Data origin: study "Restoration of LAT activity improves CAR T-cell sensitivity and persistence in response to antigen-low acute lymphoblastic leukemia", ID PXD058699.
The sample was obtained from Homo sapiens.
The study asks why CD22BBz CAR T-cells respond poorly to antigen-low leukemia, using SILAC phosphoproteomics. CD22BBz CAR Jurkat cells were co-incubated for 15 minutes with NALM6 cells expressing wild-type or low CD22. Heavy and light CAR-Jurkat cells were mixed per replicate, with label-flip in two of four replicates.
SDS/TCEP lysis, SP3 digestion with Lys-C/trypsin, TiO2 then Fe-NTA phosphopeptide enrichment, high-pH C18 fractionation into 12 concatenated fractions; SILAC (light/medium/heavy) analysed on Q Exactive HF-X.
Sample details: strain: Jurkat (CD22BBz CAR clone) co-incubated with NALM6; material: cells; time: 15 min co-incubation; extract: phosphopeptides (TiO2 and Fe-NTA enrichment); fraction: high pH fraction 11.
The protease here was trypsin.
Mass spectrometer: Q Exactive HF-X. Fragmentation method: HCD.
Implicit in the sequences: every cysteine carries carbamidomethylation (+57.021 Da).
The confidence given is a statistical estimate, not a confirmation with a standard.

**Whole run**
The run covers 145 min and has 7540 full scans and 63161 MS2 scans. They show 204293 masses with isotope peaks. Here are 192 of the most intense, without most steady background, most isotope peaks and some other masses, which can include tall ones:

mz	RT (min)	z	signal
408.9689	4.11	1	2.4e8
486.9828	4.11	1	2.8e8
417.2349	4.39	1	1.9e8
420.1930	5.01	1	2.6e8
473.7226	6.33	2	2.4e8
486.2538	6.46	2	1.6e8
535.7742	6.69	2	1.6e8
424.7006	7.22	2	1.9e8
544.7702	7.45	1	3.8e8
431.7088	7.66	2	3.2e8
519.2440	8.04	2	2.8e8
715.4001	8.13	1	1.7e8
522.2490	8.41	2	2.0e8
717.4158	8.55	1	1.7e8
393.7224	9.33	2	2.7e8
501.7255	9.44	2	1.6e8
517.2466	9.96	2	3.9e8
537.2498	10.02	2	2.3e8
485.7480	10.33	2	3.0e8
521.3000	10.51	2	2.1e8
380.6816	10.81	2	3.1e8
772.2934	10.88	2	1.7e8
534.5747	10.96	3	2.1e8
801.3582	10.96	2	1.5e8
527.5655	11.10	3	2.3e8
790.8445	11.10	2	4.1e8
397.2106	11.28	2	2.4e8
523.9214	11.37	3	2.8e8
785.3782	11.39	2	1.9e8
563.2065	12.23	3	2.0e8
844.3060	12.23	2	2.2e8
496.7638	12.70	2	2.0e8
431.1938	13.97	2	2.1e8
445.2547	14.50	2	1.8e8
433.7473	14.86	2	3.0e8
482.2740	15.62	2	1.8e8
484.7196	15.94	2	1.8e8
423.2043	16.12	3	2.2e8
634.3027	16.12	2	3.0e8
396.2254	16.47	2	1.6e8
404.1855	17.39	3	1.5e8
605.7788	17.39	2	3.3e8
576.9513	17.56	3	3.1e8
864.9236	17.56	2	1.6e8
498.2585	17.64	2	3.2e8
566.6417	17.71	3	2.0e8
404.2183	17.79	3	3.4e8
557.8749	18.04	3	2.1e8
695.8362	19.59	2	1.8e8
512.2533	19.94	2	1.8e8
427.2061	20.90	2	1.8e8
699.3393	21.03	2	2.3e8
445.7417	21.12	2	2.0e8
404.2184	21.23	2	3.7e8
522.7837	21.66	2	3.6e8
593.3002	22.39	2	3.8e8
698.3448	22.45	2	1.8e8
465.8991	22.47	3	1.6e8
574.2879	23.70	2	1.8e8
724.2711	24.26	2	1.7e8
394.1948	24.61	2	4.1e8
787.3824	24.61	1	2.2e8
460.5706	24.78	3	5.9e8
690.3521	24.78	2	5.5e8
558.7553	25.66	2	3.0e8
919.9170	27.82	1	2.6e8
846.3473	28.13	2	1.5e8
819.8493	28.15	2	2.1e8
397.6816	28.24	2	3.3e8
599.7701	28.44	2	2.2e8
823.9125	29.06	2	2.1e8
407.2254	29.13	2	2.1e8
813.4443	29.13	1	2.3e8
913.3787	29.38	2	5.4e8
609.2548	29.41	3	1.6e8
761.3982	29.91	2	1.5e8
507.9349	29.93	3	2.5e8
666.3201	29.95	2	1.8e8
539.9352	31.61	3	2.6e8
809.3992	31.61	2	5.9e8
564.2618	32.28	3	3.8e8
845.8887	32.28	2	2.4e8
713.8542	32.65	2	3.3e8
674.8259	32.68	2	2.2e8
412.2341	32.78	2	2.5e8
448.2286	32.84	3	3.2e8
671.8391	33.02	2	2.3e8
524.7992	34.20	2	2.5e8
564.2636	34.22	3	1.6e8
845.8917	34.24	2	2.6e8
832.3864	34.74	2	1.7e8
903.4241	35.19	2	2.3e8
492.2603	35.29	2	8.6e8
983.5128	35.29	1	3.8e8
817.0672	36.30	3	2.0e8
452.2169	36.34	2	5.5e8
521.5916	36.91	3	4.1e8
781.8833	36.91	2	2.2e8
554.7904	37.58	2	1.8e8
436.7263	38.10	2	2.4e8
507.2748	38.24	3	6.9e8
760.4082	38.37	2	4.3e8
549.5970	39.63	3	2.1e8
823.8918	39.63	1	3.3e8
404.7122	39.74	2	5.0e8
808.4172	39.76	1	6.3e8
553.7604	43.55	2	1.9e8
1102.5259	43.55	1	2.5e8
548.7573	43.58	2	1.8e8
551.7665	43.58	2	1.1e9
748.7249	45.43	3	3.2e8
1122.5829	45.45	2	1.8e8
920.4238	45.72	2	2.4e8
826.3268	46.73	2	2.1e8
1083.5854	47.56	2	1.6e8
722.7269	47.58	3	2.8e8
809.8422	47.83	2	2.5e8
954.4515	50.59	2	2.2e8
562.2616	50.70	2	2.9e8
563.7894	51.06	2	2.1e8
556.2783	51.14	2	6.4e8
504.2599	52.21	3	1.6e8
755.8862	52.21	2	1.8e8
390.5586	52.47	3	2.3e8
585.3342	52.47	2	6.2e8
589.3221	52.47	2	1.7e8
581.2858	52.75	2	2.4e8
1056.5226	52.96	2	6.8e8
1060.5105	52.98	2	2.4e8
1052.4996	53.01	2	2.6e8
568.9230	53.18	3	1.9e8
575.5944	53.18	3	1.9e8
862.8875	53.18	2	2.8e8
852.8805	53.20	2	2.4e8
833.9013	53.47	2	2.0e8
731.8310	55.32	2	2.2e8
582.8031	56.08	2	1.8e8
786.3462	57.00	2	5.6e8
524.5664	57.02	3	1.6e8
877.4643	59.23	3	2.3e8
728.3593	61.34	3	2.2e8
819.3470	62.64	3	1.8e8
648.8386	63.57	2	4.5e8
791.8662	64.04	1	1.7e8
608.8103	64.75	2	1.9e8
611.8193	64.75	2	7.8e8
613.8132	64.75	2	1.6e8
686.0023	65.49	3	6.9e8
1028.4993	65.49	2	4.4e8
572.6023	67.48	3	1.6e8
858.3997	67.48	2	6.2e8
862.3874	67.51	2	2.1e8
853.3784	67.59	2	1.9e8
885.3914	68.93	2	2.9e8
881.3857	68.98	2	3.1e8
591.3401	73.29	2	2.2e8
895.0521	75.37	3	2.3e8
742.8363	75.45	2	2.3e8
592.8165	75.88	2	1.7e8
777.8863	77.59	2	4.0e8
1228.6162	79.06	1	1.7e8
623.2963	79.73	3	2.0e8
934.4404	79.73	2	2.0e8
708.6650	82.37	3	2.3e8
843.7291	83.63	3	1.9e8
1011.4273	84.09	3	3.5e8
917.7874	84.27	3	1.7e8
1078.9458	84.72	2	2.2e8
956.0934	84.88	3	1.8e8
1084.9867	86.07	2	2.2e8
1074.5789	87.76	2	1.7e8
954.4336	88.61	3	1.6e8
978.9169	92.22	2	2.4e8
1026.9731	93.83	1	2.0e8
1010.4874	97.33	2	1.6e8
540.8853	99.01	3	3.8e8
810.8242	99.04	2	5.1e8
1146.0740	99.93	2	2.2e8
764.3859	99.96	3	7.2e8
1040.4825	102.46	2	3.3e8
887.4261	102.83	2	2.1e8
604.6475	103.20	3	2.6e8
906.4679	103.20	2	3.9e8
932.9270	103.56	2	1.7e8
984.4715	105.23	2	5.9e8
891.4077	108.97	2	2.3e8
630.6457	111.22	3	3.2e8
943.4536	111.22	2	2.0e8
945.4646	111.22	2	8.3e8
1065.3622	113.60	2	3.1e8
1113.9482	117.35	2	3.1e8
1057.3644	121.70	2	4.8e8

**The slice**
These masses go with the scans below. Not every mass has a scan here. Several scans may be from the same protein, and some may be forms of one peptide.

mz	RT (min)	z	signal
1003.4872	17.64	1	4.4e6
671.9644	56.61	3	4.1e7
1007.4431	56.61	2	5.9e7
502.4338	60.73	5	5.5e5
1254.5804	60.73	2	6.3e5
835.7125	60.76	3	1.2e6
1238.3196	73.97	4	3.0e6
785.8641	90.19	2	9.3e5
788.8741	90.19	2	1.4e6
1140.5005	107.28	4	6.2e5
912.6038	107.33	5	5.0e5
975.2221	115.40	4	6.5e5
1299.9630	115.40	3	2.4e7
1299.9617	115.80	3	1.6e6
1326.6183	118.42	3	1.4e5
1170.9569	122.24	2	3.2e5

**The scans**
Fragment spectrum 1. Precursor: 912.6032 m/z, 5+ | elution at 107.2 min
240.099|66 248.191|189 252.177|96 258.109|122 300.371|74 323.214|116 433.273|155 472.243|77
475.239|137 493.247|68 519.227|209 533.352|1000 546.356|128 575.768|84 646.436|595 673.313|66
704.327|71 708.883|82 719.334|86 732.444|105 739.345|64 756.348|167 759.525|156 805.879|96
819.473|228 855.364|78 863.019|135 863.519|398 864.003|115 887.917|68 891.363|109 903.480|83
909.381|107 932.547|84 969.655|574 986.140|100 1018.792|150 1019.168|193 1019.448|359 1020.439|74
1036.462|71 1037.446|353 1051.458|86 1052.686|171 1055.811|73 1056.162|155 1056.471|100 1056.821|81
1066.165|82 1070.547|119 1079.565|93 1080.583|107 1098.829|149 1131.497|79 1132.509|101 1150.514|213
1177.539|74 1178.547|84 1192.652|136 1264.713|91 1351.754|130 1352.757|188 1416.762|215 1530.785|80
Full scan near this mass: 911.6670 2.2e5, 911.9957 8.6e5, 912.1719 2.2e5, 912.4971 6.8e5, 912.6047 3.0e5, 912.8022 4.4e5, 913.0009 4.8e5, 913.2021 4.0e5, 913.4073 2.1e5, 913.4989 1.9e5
Likeliest peptide: ENSR(+6)PM(ox)GDQIQEPES(ph)EHGS(ph)EPDFLHNPQMQISWLGQPK(+4) - 90%
Interpreted peaks:
- y2, 248.191
- y4, 433.273
- y5, 546.356
- y6, 732.444
- y7, 819.473
- y8, 932.547
- y12, 1416.762
- y12++, 708.883
- y13, 1530.785
- y18++, 1070.547
- y26+++, 1051.458
- b4, 493.247
- b8, 909.381
- b9, 1037.446
- b9++, 519.227
- b10, 1150.514
- b10++, 575.768
- b12++, 704.327
- b4-H2O, 475.239
- b6-H2O, 719.334
- b8-H2O, 891.363
- b9-H2O, 1019.448
- b10-H2O, 1132.509

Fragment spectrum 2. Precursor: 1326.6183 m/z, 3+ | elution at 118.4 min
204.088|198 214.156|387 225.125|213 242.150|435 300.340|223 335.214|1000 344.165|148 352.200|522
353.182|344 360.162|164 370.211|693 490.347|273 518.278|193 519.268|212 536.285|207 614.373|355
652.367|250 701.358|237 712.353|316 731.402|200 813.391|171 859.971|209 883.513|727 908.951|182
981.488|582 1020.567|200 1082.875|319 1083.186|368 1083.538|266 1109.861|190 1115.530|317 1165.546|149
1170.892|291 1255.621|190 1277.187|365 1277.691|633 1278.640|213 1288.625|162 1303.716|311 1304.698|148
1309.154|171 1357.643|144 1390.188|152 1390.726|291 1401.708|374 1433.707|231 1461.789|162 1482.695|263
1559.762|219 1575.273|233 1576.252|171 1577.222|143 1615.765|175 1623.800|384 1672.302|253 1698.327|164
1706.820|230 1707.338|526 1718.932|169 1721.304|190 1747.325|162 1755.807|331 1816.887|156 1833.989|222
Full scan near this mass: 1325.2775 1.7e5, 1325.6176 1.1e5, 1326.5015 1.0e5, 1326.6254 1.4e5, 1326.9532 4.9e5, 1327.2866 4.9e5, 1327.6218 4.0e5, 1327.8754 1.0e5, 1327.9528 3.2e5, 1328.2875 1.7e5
Likeliest peptide: QIQPS(ph)PPWSYDQSYQYLGSIASPSVHPATPIS(ph)PGR(+6) - 90%
Interpreted peaks:
- y3, 335.214
- y6, 712.353
- y7, 813.391
- y9, 981.488
- y13, 1401.708
- y13++, 701.358
- y15, 1559.762
- y18, 1816.887
- y18++, 908.951
- y25++, 1357.643
- y27++, 1482.695
- b2, 242.150
- b3, 370.211
- y6-H3PO4, 614.373
- y9-H3PO4, 883.513
- y10-H3PO4, 1020.567
- y13-H3PO4, 1303.716
- y13-H3PO4++, 652.367
- y14-H3PO4, 1390.726
- y15-H3PO4, 1461.789
- y15-H3PO4++, 731.402
- y18-H3PO4, 1718.932
- y18-H3PO4++, 859.971
- y26-H3PO4++, 1390.188
- y27-H3PO4++, 1433.707
- y29-H3PO4++, 1575.273
- y29-NH3++, 1615.765
- y30-H3PO4++, 1623.800
- y32-H3PO4++, 1755.807
- b2-NH3, 225.125
- b3-H2O, 352.200
- b3-NH3, 353.182
- b5-H3PO4, 536.285
- a2, 214.156

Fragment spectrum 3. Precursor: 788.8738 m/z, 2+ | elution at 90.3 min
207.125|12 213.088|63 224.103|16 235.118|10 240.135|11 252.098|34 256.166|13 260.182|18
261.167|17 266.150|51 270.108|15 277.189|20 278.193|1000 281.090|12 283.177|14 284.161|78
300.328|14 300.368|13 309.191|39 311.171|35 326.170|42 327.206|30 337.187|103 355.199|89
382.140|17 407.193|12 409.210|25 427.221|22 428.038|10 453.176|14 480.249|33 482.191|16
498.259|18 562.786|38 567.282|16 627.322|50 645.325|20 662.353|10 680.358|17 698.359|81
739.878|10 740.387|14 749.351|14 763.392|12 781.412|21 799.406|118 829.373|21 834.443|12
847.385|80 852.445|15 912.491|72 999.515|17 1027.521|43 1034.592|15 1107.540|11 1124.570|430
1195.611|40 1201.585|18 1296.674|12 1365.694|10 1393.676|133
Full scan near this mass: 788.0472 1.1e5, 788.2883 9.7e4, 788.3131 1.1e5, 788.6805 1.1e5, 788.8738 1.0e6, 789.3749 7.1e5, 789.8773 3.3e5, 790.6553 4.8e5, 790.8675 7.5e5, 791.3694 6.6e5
Likeliest peptide: LS(ph)TAPDLTAFSDPR(+6) - 98%
Interpreted peaks:
- y2, 278.193
- y4, 480.249
- y5, 627.322
- y6, 698.359
- y7, 799.406
- y8, 912.491
- y9, 1027.521
- y10, 1124.570
- y10++, 562.786
- y11, 1195.611
- b2, 281.090
- b3, 382.140
- b4, 453.176
- y2-H2O, 260.182
- y2-NH3, 261.167
- y10-NH3, 1107.540
- b3-H3PO4, 284.161
- b4-H3PO4, 355.199
- b6-H3PO4, 567.282
- b7-H3PO4, 680.358
- b8-H3PO4, 781.412
- b9-H3PO4, 852.445
- b10-H3PO4, 999.515
- b12-H3PO4, 1201.585
- precursor-H3PO4++, 739.878
- internal-PD, 213.088
- internal-PDL, 326.170
- internal-TAFS, 407.193
- internal-PDLT, 427.221
- internal-PDLTA, 498.259
- internal-PDLTAF, 645.325

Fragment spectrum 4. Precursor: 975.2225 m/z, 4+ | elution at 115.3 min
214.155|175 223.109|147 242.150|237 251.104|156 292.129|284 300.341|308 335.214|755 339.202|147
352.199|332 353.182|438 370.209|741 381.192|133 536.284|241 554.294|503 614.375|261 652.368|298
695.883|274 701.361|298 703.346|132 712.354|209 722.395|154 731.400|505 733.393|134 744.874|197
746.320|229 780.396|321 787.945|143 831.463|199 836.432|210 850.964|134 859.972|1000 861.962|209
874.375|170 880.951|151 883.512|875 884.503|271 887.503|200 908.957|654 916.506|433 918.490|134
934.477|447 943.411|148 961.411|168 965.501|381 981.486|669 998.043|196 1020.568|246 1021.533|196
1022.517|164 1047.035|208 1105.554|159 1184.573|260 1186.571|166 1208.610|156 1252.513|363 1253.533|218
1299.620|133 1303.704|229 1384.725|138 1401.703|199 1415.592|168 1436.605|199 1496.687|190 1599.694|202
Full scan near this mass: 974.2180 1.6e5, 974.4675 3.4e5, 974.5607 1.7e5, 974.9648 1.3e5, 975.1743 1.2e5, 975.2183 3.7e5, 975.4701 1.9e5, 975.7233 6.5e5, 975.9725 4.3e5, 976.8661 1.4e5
Compared with scan 2, this peptide measures about 79.97 Da lighter. Shared peaks include scan 2's b2, b3, y3, y6, y9, y13, y13++ and y18++.
Likeliest peptide: QIQPSPPWSYDQSYQYLGSIASPSVHPATPIS(ph)PGR(+6) - 98%
Interpreted peaks:
- y3, 335.214
- y6, 712.354
- y9, 981.486
- y13, 1401.703
- y13++, 701.361
- y14++, 744.874
- y15++, 780.396
- y18++, 908.957
- y19++, 965.501
- y20++, 1047.035
- b2, 242.150
- b3, 370.209
- b5, 554.294
- b8, 934.477
- b10, 1184.573
- b11, 1299.620
- y6-H3PO4, 614.375
- y9-H3PO4, 883.512
- y10-H3PO4, 1020.568
- y13-H3PO4, 1303.704
- y13-H3PO4++, 652.368
- y14-H3PO4++, 695.883
- y15-H3PO4++, 731.400
- y16-H3PO4++, 787.945
- y17-H3PO4++, 831.463
- y18-H3PO4++, 859.972
- y19-H3PO4++, 916.506
- y20-H3PO4++, 998.043
- b3-H2O, 352.199
- b3-NH3, 353.182
- b5-H2O, 536.284
- b13-H2O, 1496.687
- a2, 214.155
- internal-SY-CO, 223.109
- internal-SY, 251.104
- internal-YQ, 292.129
- internal-IQP, 339.202
- internal-PPW, 381.192
- internal-PPWSYD, 746.320

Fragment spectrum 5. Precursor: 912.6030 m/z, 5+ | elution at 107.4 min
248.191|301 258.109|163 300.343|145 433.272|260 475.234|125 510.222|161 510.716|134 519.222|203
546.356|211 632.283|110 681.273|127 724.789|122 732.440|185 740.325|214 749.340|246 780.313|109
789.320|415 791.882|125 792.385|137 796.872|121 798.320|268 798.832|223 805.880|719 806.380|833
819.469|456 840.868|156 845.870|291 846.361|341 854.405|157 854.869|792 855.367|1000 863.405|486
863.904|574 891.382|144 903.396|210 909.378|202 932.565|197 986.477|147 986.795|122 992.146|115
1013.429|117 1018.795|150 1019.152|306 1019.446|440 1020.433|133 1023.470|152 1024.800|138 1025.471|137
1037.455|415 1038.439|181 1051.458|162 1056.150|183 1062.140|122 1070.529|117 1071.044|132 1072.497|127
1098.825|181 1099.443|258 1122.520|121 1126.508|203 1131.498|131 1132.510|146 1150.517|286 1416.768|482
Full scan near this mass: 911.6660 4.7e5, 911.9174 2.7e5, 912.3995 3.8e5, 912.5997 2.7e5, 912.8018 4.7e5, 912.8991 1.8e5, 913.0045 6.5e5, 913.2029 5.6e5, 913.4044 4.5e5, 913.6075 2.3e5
The same precursor as scan 1 and at about the same time. Recurring here: that scan's y2, y4, y5, y6, y7, y8, y12 and y26+++.
Likeliest peptide: ENSR(+6)PM(ox)GDQIQEPES(ph)EHGS(ph)EPDFLHNPQMQISWLGQPK(+4) - 90%
Interpreted peaks:
- y2, 248.191
- y4, 433.272
- y5, 546.356
- y6, 732.440
- y7, 819.469
- y8, 932.565
- y12, 1416.768
- y26+++, 1051.458
- b8, 909.378
- b9, 1037.455
- b9++, 519.222
- b10, 1150.517
- b4-H2O, 475.234
- b8-H2O, 891.382
- b9-H2O, 1019.446
- b9-NH3, 1020.433
- b9-H2O++, 510.222
- b9-NH3++, 510.716
- b10-H2O, 1132.510
- b18-H3PO4++, 1013.429

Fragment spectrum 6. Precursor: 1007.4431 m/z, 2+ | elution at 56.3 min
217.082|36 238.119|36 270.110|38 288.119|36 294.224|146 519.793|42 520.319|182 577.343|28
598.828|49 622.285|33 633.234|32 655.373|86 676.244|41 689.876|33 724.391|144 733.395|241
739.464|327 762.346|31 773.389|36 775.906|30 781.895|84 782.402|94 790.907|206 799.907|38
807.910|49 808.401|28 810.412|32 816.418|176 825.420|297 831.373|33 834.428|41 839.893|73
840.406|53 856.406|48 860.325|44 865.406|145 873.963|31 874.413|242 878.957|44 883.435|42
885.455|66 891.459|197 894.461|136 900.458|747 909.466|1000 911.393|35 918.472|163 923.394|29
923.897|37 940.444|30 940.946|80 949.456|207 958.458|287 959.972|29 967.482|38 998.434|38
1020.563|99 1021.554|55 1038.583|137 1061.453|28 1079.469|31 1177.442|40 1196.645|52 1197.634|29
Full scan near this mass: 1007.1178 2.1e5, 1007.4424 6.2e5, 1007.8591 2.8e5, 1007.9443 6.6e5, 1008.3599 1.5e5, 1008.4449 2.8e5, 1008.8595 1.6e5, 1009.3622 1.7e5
Likeliest peptide: APS(ph)DSS(ph)LGTPSDGR(+6)PELR(+6) - 90% or APS(ph)DS(ph)SLGTPSDGR(+6)PELR(+6) - 5%
Interpreted peaks (top candidate):
- y2, 294.224
- y4, 520.319
- y6, 739.464
- y9, 1038.583
- y9++, 519.793
- y11, 1196.645
- y11++, 598.828
- y12++, 655.373
- y15++, 839.893
- y16++, 923.394
- y9-H2O, 1020.563
- y9-NH3, 1021.554
- y13-H3PO4++, 689.876
- y14-H3PO4++, 733.395
- y14-H2O++, 773.389
- y15-H3PO4++, 790.907
- y16-H3PO4++, 874.413
- b3-H3PO4, 238.119
- b12-H3PO4, 1177.442
- precursor-H3PO4++, 958.458
- precursor-H2O++, 998.434
- y16++ isotope, 923.897

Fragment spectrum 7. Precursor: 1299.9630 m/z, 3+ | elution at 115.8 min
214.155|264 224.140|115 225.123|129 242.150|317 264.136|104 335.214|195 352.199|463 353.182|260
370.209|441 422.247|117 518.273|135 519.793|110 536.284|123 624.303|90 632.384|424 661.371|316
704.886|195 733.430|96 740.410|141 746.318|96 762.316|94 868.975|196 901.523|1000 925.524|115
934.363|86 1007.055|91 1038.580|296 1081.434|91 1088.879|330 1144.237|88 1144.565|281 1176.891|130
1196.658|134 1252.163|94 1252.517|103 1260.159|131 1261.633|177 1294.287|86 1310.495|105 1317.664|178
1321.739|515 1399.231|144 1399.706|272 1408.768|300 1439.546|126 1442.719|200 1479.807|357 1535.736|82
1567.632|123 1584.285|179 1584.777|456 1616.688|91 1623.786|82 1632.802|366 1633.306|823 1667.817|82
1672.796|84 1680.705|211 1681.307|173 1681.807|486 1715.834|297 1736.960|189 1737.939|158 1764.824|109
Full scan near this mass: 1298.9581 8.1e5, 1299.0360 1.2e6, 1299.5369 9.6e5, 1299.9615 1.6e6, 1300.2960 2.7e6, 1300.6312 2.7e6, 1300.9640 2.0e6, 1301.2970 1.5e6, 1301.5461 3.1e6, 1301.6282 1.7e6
Same neutral mass as scan 4, at another charge and at about the same time. A modification may sit on another residue here, which would move the fragments between the two sites. The peaks in common include scan 4's b2, b3 and y3.
Likeliest peptide: QIQPS(ph)PPWSYDQSYQYLGSIASPSVHPATPISPGR(+6) - 99%
Interpreted peaks:
- y3, 335.214
- y4, 422.247
- y6, 632.384
- y7, 733.430
- y9, 901.523
- y10, 1038.580
- y10++, 519.793
- y13, 1321.739
- y13++, 661.371
- y14, 1408.768
- y14++, 704.886
- y15, 1479.807
- y15++, 740.410
- y18, 1736.960
- y18++, 868.975
- y19++, 925.524
- y20++, 1007.055
- y24++, 1260.159
- y25++, 1317.664
- y27++, 1442.719
- y29++, 1584.285
- y30++, 1632.802
- y32++, 1764.824
- y32+++, 1176.891
- b2, 242.150
- b3, 370.209
- y32-H3PO4++, 1715.834
- b2-H2O, 224.140
- b2-NH3, 225.123
- b3-H2O, 352.199
- b3-NH3, 353.182
- b5-H3PO4, 536.284
- b29-H3PO4++, 1584.777
- a2, 214.155
- precursor-NH3+++, 1294.287
- internal-PSVHP, 518.273
- internal-PPWSYD, 746.318
- y30++ isotope, 1633.306

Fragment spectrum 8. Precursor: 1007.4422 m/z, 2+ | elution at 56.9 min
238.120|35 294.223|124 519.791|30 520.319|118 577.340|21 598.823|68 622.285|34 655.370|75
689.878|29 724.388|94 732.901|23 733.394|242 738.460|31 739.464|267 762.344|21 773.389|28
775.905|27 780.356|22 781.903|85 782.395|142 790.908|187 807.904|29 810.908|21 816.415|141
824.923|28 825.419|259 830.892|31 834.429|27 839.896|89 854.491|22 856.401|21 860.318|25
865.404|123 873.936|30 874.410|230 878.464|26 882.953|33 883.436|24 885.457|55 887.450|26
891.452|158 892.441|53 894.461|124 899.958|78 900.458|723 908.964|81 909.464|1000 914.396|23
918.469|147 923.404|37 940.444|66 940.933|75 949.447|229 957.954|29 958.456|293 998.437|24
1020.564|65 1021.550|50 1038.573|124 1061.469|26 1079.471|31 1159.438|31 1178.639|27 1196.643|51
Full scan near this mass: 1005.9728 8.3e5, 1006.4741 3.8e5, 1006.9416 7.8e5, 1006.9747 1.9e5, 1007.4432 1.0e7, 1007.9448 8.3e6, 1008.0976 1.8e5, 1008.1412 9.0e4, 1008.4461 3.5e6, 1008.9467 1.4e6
Same precursor as scan 6. Recurring here: scan 6's y6, y9, y9++, y11, y11++, y12++, y15++ and y16++.
Likeliest peptide: APS(ph)DSS(ph)LGTPSDGR(+6)PELR(+6) - 90% or APS(ph)DS(ph)SLGTPSDGR(+6)PELR(+6) - 5%
Interpreted peaks (top candidate):
- y2, 294.223
- y4, 520.319
- y6, 739.464
- y7, 854.491
- y9, 1038.573
- y9++, 519.791
- y11, 1196.643
- y11++, 598.823
- y12++, 655.370
- y15++, 839.896
- y16++, 923.404
- y9-H2O, 1020.564
- y9-NH3, 1021.550
- y11-H2O, 1178.639
- y13-H3PO4++, 689.878
- y14-H3PO4++, 733.394
- y15-H3PO4++, 790.908
- y15-H2O++, 830.892
- y16-H3PO4++, 874.410
- y16-H2O++, 914.396
- b3-H3PO4, 238.120
- precursor-H3PO4++, 958.456
- precursor-H2O++, 998.437

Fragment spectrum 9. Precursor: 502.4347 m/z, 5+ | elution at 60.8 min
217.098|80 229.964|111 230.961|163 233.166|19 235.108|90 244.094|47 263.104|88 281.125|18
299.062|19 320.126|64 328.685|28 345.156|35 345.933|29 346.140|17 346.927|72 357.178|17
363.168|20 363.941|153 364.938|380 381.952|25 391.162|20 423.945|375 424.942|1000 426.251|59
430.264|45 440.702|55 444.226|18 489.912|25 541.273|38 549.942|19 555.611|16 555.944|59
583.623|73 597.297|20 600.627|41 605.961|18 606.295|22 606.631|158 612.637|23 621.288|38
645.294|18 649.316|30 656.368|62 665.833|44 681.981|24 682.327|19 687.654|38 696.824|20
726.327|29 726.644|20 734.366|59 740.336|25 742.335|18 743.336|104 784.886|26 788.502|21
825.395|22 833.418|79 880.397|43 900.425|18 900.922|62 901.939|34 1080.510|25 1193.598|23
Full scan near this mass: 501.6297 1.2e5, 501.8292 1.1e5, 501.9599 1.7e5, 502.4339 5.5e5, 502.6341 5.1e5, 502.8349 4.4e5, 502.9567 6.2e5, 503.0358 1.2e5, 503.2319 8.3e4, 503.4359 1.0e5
Likeliest peptide: AIFDGAST(ph)PTHHLSLHSDDSSTK(+4) - 65% or AIFDGAS(ph)TPTHHLSLHSDDSSTK(+4) - 35%
Interpreted peaks (top candidate):
- y4, 426.251
- y5, 541.273
- y7, 743.336
- y8, 880.397
- y8++, 440.702
- y10, 1080.510
- y11, 1193.598
- y11++, 597.297
- y12++, 665.833
- y12+++, 444.226
- y13++, 734.366
- y13+++, 489.912
- y14++, 784.886
- y15++, 833.418
- y15+++, 555.944
- y17+++, 645.294
- y20+++, 726.327
- y7-H2O++, 363.168

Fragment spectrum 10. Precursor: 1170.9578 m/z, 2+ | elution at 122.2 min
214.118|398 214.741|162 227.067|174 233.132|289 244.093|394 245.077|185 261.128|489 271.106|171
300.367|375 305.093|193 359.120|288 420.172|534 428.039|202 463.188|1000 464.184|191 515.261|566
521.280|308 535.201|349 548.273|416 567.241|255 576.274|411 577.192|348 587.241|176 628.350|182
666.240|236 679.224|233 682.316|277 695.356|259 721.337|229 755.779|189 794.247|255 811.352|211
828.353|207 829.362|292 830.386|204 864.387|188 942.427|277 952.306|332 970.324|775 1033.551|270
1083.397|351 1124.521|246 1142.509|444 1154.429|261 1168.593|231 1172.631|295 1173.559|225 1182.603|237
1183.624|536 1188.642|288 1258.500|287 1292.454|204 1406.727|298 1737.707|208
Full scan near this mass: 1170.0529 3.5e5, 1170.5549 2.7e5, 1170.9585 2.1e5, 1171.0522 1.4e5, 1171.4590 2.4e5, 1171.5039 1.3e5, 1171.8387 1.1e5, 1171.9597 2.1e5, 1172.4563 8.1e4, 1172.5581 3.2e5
Likeliest peptide: M(ox)ISDISS(ph)DIEALGCSMDQDSA - 55% or M(ox)ISDIS(ph)SDIEALGCSMDQDSA - 30%
Interpreted peaks (top candidate):
- y4, 420.172
- y5, 535.201
- y6, 666.240
- y9, 970.324
- y10, 1083.397
- y11, 1154.429
- b2, 261.128
- b4, 463.188
- b5, 576.274
- b11, 1258.500
- y9-H2O, 952.306
- a2, 233.132
- a5, 548.273
- internal-GCS, 305.093
- internal-DQD, 359.120

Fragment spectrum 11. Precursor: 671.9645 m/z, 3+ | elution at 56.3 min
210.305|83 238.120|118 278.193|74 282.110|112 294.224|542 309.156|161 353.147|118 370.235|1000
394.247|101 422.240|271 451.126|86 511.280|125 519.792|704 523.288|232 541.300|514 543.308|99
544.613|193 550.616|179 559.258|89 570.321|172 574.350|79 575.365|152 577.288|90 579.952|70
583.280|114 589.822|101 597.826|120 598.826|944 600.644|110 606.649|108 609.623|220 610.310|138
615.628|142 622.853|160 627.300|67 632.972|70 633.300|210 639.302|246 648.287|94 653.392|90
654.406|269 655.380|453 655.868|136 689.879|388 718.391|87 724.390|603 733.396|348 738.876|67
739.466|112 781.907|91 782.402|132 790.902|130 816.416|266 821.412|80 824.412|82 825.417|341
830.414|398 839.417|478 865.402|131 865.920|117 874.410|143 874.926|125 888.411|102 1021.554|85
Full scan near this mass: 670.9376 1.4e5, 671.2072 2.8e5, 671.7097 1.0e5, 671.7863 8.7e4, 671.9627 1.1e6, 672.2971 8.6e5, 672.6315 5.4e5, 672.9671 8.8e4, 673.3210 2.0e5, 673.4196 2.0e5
Same neutral mass as scan 6, in a different charge state and at about the same time. Shared peaks include that scan's y2, y6, y9++, y11++ and y12++.
Likeliest peptide: APS(ph)DSS(ph)LGTPSDGR(+6)PELR(+6) - 95%
Interpreted peaks:
- y2, 294.224
- y6, 739.466
- y6++, 370.235
- y9++, 519.792
- y10++, 570.321
- y11++, 598.826
- y12++, 655.380
- y13++, 738.876
- y17+++, 648.287
- b4, 451.126
- y9-NH3, 1021.554
- y9-NH3++, 511.280
- y11-H2O++, 589.822
- y13-H3PO4++, 689.879
- y14-H3PO4++, 733.396
- y15-H3PO4++, 790.902
- y16-H3PO4++, 874.410
- b3-H3PO4, 238.120
- b4-H3PO4, 353.147
- precursor-H3PO4+++, 639.302

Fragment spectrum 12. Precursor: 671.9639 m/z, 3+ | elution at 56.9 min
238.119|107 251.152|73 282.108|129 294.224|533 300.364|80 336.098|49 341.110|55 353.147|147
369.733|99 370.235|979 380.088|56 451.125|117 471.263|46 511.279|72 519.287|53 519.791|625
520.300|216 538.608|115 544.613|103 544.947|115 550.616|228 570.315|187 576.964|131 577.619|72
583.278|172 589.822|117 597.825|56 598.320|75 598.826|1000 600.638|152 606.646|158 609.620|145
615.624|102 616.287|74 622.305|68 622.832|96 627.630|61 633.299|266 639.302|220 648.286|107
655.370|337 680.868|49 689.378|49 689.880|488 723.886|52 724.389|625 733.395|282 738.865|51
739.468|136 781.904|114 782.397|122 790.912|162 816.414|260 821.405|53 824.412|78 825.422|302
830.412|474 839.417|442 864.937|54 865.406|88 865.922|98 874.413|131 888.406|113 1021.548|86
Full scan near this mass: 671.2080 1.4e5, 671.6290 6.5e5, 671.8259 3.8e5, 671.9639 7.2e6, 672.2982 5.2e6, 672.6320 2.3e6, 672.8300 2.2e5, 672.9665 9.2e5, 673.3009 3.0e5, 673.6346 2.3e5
Same neutral mass as scan 8, in a different charge state and at about the same time. Shared peaks include scan 8's y2, y6, y9++, y11++ and y12++.
Likeliest peptide: APS(ph)DSS(ph)LGTPSDGR(+6)PELR(+6) - 98%
Interpreted peaks:
- y2, 294.224
- y6, 739.468
- y6++, 370.235
- y8++, 471.263
- y9++, 519.791
- y10++, 570.315
- y11++, 598.826
- y12++, 655.370
- y13++, 738.865
- y14++, 782.397
- y17+++, 648.286
- b3, 336.098
- b4, 451.125
- y9-NH3, 1021.548
- y9-NH3++, 511.279
- y11-H2O++, 589.822
- y13-H3PO4++, 689.880
- y14-H3PO4++, 733.395
- y15-H3PO4++, 790.912
- y16-H3PO4++, 874.413
- b3-H3PO4, 238.119
- b4-H3PO4, 353.147
- precursor-H3PO4+++, 639.302
- internal-PS(ph)D, 380.088

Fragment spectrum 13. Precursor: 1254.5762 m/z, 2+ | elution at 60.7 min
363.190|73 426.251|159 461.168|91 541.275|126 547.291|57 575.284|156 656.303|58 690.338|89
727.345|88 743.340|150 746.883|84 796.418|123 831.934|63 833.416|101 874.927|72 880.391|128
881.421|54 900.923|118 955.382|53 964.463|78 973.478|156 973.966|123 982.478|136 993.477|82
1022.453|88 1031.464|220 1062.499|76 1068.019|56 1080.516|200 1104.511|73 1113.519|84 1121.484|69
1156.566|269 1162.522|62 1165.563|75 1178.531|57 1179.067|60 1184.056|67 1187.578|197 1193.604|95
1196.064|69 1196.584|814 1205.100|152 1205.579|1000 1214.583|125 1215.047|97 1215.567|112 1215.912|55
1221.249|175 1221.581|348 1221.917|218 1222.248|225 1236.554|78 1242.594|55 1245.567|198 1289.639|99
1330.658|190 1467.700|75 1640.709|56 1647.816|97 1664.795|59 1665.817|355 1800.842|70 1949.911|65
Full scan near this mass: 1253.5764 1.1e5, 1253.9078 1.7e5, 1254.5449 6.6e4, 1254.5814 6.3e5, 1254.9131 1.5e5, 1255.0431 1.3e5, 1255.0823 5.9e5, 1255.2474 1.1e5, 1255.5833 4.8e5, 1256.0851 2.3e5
Likeliest peptide: AIFDGAST(ph)PTHHLSLHSDDSSTK(+4) - 98%
Interpreted peaks:
- y4, 426.251
- y5, 541.275
- y6, 656.303
- y7, 743.340
- y8, 880.391
- y9, 993.477
- y10, 1080.516
- y11, 1193.604
- y12, 1330.658
- y13, 1467.700
- y15, 1665.817
- y15++, 833.416
- y19++, 1031.464
- y21++, 1162.522
- b6, 575.284
- y10-H2O, 1062.499
- y15-H2O, 1647.816
- y16-H3PO4++, 874.927
- y19-H3PO4++, 982.478
- y19-H2O++, 1022.453
- y21-H3PO4++, 1113.519
- a6, 547.291
- precursor-H3PO4++, 1205.579
- precursor-H2O++, 1245.567

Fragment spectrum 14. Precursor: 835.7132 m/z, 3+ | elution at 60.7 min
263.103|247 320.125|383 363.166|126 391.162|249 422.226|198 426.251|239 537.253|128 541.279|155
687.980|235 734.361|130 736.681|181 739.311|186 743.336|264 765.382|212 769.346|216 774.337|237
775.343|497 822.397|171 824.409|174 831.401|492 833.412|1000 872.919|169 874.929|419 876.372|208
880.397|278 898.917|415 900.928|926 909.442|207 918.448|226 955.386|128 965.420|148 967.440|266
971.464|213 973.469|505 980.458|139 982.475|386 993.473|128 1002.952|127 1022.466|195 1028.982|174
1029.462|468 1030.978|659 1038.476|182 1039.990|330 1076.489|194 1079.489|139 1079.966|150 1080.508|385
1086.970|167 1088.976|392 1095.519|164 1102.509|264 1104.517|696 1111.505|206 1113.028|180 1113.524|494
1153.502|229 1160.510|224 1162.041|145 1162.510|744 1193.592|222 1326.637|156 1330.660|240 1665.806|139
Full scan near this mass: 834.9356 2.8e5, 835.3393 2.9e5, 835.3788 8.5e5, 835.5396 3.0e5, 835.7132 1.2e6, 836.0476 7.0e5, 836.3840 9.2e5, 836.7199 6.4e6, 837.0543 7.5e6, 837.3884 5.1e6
Likeliest peptide: AIFDGAST(ph)PTHHLSLHSDDSSTK as its M+1 isotope - 90% or AIFDGASTPT(ph)HHLSLHSDDSSTK as its M+1 isotope - 5%
Interpreted peaks (top candidate):
- y4, 422.226
- y5, 537.253
- y7, 739.311
- y8, 876.372
- y10, 1076.489
- y12, 1326.637
- y15++, 831.401
- y17++, 965.420
- y19++, 1029.462
- y20++, 1086.970
- y21++, 1160.510
- y15-H2O++, 822.397
- y16-H3PO4++, 872.919
- y19-H3PO4++, 980.458
- y21-H3PO4++, 1111.505
- b11-H3PO4, 1080.508
- b13-H3PO4, 1330.660
- internal-FDG, 320.125
- internal-FDGA, 391.162

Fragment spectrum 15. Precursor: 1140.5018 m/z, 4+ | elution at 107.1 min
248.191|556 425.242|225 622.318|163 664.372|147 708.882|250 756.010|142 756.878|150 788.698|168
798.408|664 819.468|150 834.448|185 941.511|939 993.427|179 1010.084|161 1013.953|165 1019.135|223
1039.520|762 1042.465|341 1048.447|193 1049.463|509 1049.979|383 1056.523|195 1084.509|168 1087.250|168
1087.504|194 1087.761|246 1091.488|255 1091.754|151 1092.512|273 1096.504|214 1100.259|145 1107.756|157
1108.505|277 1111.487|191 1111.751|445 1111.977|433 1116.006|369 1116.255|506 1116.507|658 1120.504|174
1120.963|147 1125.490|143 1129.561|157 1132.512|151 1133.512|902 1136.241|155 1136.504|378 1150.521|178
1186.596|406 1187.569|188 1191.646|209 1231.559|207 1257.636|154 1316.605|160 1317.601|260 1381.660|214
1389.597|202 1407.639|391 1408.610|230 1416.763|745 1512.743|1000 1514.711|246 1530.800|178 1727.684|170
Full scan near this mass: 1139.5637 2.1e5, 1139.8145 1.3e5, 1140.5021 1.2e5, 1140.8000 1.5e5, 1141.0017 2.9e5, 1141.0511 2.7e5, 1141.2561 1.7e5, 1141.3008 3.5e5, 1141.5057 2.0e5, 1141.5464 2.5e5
The same neutral mass as scan 5, at another charge and at about the same time. Recurring here: that scan's b10, y2, y7 and y12.
Likeliest peptide: ENSR(+6)PM(ox)GDQIQEPES(ph)EHGS(ph)EPDFLHNPQMQISWLGQPK(+4) - 55%
Interpreted peaks:
- y2, 248.191
- y7, 819.468
- y10, 1191.646
- y12, 1416.763
- y12++, 708.882
- y13, 1530.800
- y14++, 834.448
- b10, 1150.521
- b12, 1407.639
- b10-H2O, 1132.512
- b10-NH3, 1133.512
- b12-H2O, 1389.597
- precursor-H3PO4++++, 1116.006
- precursor-NH3++++, 1136.241
- precursor-H3PO4++++ isotope, 1116.255
- precursor-H3PO4++++ 2nd isotope, 1116.507

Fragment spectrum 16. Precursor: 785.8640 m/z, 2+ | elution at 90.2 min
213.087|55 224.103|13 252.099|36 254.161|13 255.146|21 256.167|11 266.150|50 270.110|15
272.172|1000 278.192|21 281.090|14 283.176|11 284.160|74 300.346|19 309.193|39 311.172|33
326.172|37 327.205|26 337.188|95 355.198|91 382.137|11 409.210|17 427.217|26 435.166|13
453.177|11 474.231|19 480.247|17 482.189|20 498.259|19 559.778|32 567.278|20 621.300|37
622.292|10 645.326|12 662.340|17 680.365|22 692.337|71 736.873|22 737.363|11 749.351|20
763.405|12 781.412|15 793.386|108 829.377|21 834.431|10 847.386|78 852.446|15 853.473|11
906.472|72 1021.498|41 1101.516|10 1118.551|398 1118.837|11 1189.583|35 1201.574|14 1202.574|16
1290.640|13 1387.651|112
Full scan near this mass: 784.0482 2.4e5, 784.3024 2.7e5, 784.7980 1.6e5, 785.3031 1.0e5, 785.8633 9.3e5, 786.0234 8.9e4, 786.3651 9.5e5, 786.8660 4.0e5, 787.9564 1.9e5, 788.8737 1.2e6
Compared with scan 3, this peptide measures about 6.02 Da lighter. Shared peaks include that scan's b2, b3 and b4. Moved by the same mass: scan 3's y2 to 272.172, y4 to 474.231, y5 to 621.300, y6 to 692.337, y7 to 793.386.
Likeliest peptide: LS(ph)TAPDLTAFSDPR - 99%
Interpreted peaks:
- y2, 272.172
- y4, 474.231
- y5, 621.300
- y6, 692.337
- y7, 793.386
- y8, 906.472
- y9, 1021.498
- y10, 1118.551
- y10++, 559.778
- y11, 1189.583
- y12, 1290.640
- b2, 281.090
- b3, 382.137
- b4, 453.177
- y2-H2O, 254.161
- y2-NH3, 255.146
- y10-NH3, 1101.516
- b3-H3PO4, 284.160
- b4-H3PO4, 355.198
- b4-H2O, 435.166
- b6-H3PO4, 567.278
- b7-H3PO4, 680.365
- b8-H3PO4, 781.412
- b9-H3PO4, 852.446
- b12-H3PO4, 1201.574
- precursor-H3PO4++, 736.873
- internal-PD, 213.087
- internal-PDL, 326.172
- internal-PDLT, 427.217
- internal-PDLTA, 498.259
- internal-PDLTAF, 645.326
- b12-H3PO4 isotope, 1202.574

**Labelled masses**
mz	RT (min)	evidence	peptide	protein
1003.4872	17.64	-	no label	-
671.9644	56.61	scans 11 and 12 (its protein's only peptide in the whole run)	APS(ph)DSS(ph)LGTPSDGR(+6)PELR(+6)	TRIP10 (rests on one peptide)
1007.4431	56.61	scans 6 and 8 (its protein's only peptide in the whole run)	APS(ph)DSS(ph)LGTPSDGR(+6)PELR(+6) (site uncertain)	TRIP10 (rests on one peptide)
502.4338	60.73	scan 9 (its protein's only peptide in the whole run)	AIFDGAST(ph)PTHHLSLHSDDSSTK(+4) (site uncertain)	CCM2 (rests on one peptide)
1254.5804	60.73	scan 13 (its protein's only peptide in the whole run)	AIFDGAST(ph)PTHHLSLHSDDSSTK(+4)	CCM2 (rests on one peptide)
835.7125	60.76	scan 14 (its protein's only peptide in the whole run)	AIFDGAST(ph)PTHHLSLHSDDSSTK as its M+1 isotope (site uncertain)	CCM2 (rests on one peptide)
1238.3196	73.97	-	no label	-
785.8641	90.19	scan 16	LS(ph)TAPDLTAFSDPR	RUNX1
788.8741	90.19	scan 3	LS(ph)TAPDLTAFSDPR(+6)	RUNX1
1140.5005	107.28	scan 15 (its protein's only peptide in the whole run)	ENSR(+6)PM(ox)GDQIQEPES(ph)EHGS(ph)EPDFLHNPQMQISWLGQPK(+4) (uncertain)	STAG1, if the peptide is right (rests on one peptide)
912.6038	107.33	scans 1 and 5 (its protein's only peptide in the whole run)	ENSR(+6)PM(ox)GDQIQEPES(ph)EHGS(ph)EPDFLHNPQMQISWLGQPK(+4)	STAG1 (rests on one peptide)
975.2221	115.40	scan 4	QIQPSPPWSYDQSYQYLGSIASPSVHPATPIS(ph)PGR(+6)	RUNX1
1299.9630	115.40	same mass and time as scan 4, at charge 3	QIQPSPPWSYDQSYQYLGSIASPSVHPATPIS(ph)PGR(+6)	RUNX1
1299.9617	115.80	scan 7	QIQPS(ph)PPWSYDQSYQYLGSIASPSVHPATPISPGR(+6)	RUNX1
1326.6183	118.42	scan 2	QIQPS(ph)PPWSYDQSYQYLGSIASPSVHPATPIS(ph)PGR(+6)	RUNX1
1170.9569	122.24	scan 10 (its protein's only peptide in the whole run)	M(ox)ISDISS(ph)DIEALGCSMDQDSA (site uncertain)	CCM2 (rests on one peptide)

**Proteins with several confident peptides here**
- Scans 2, 3, 4, 7 and 16: 2 peptides of Runt-related transcription factor 1 (RUNX1, Q01196). These scans cover residues 245-279 and 294-307 of its 453 residues.
- Scans 9, 10, 13 and 14: 2 peptides of Cerebral cavernous malformations 2 protein (CCM2, Q9BSQ5). These scans cover residues 232-254 and 424-444 of its 444 residues.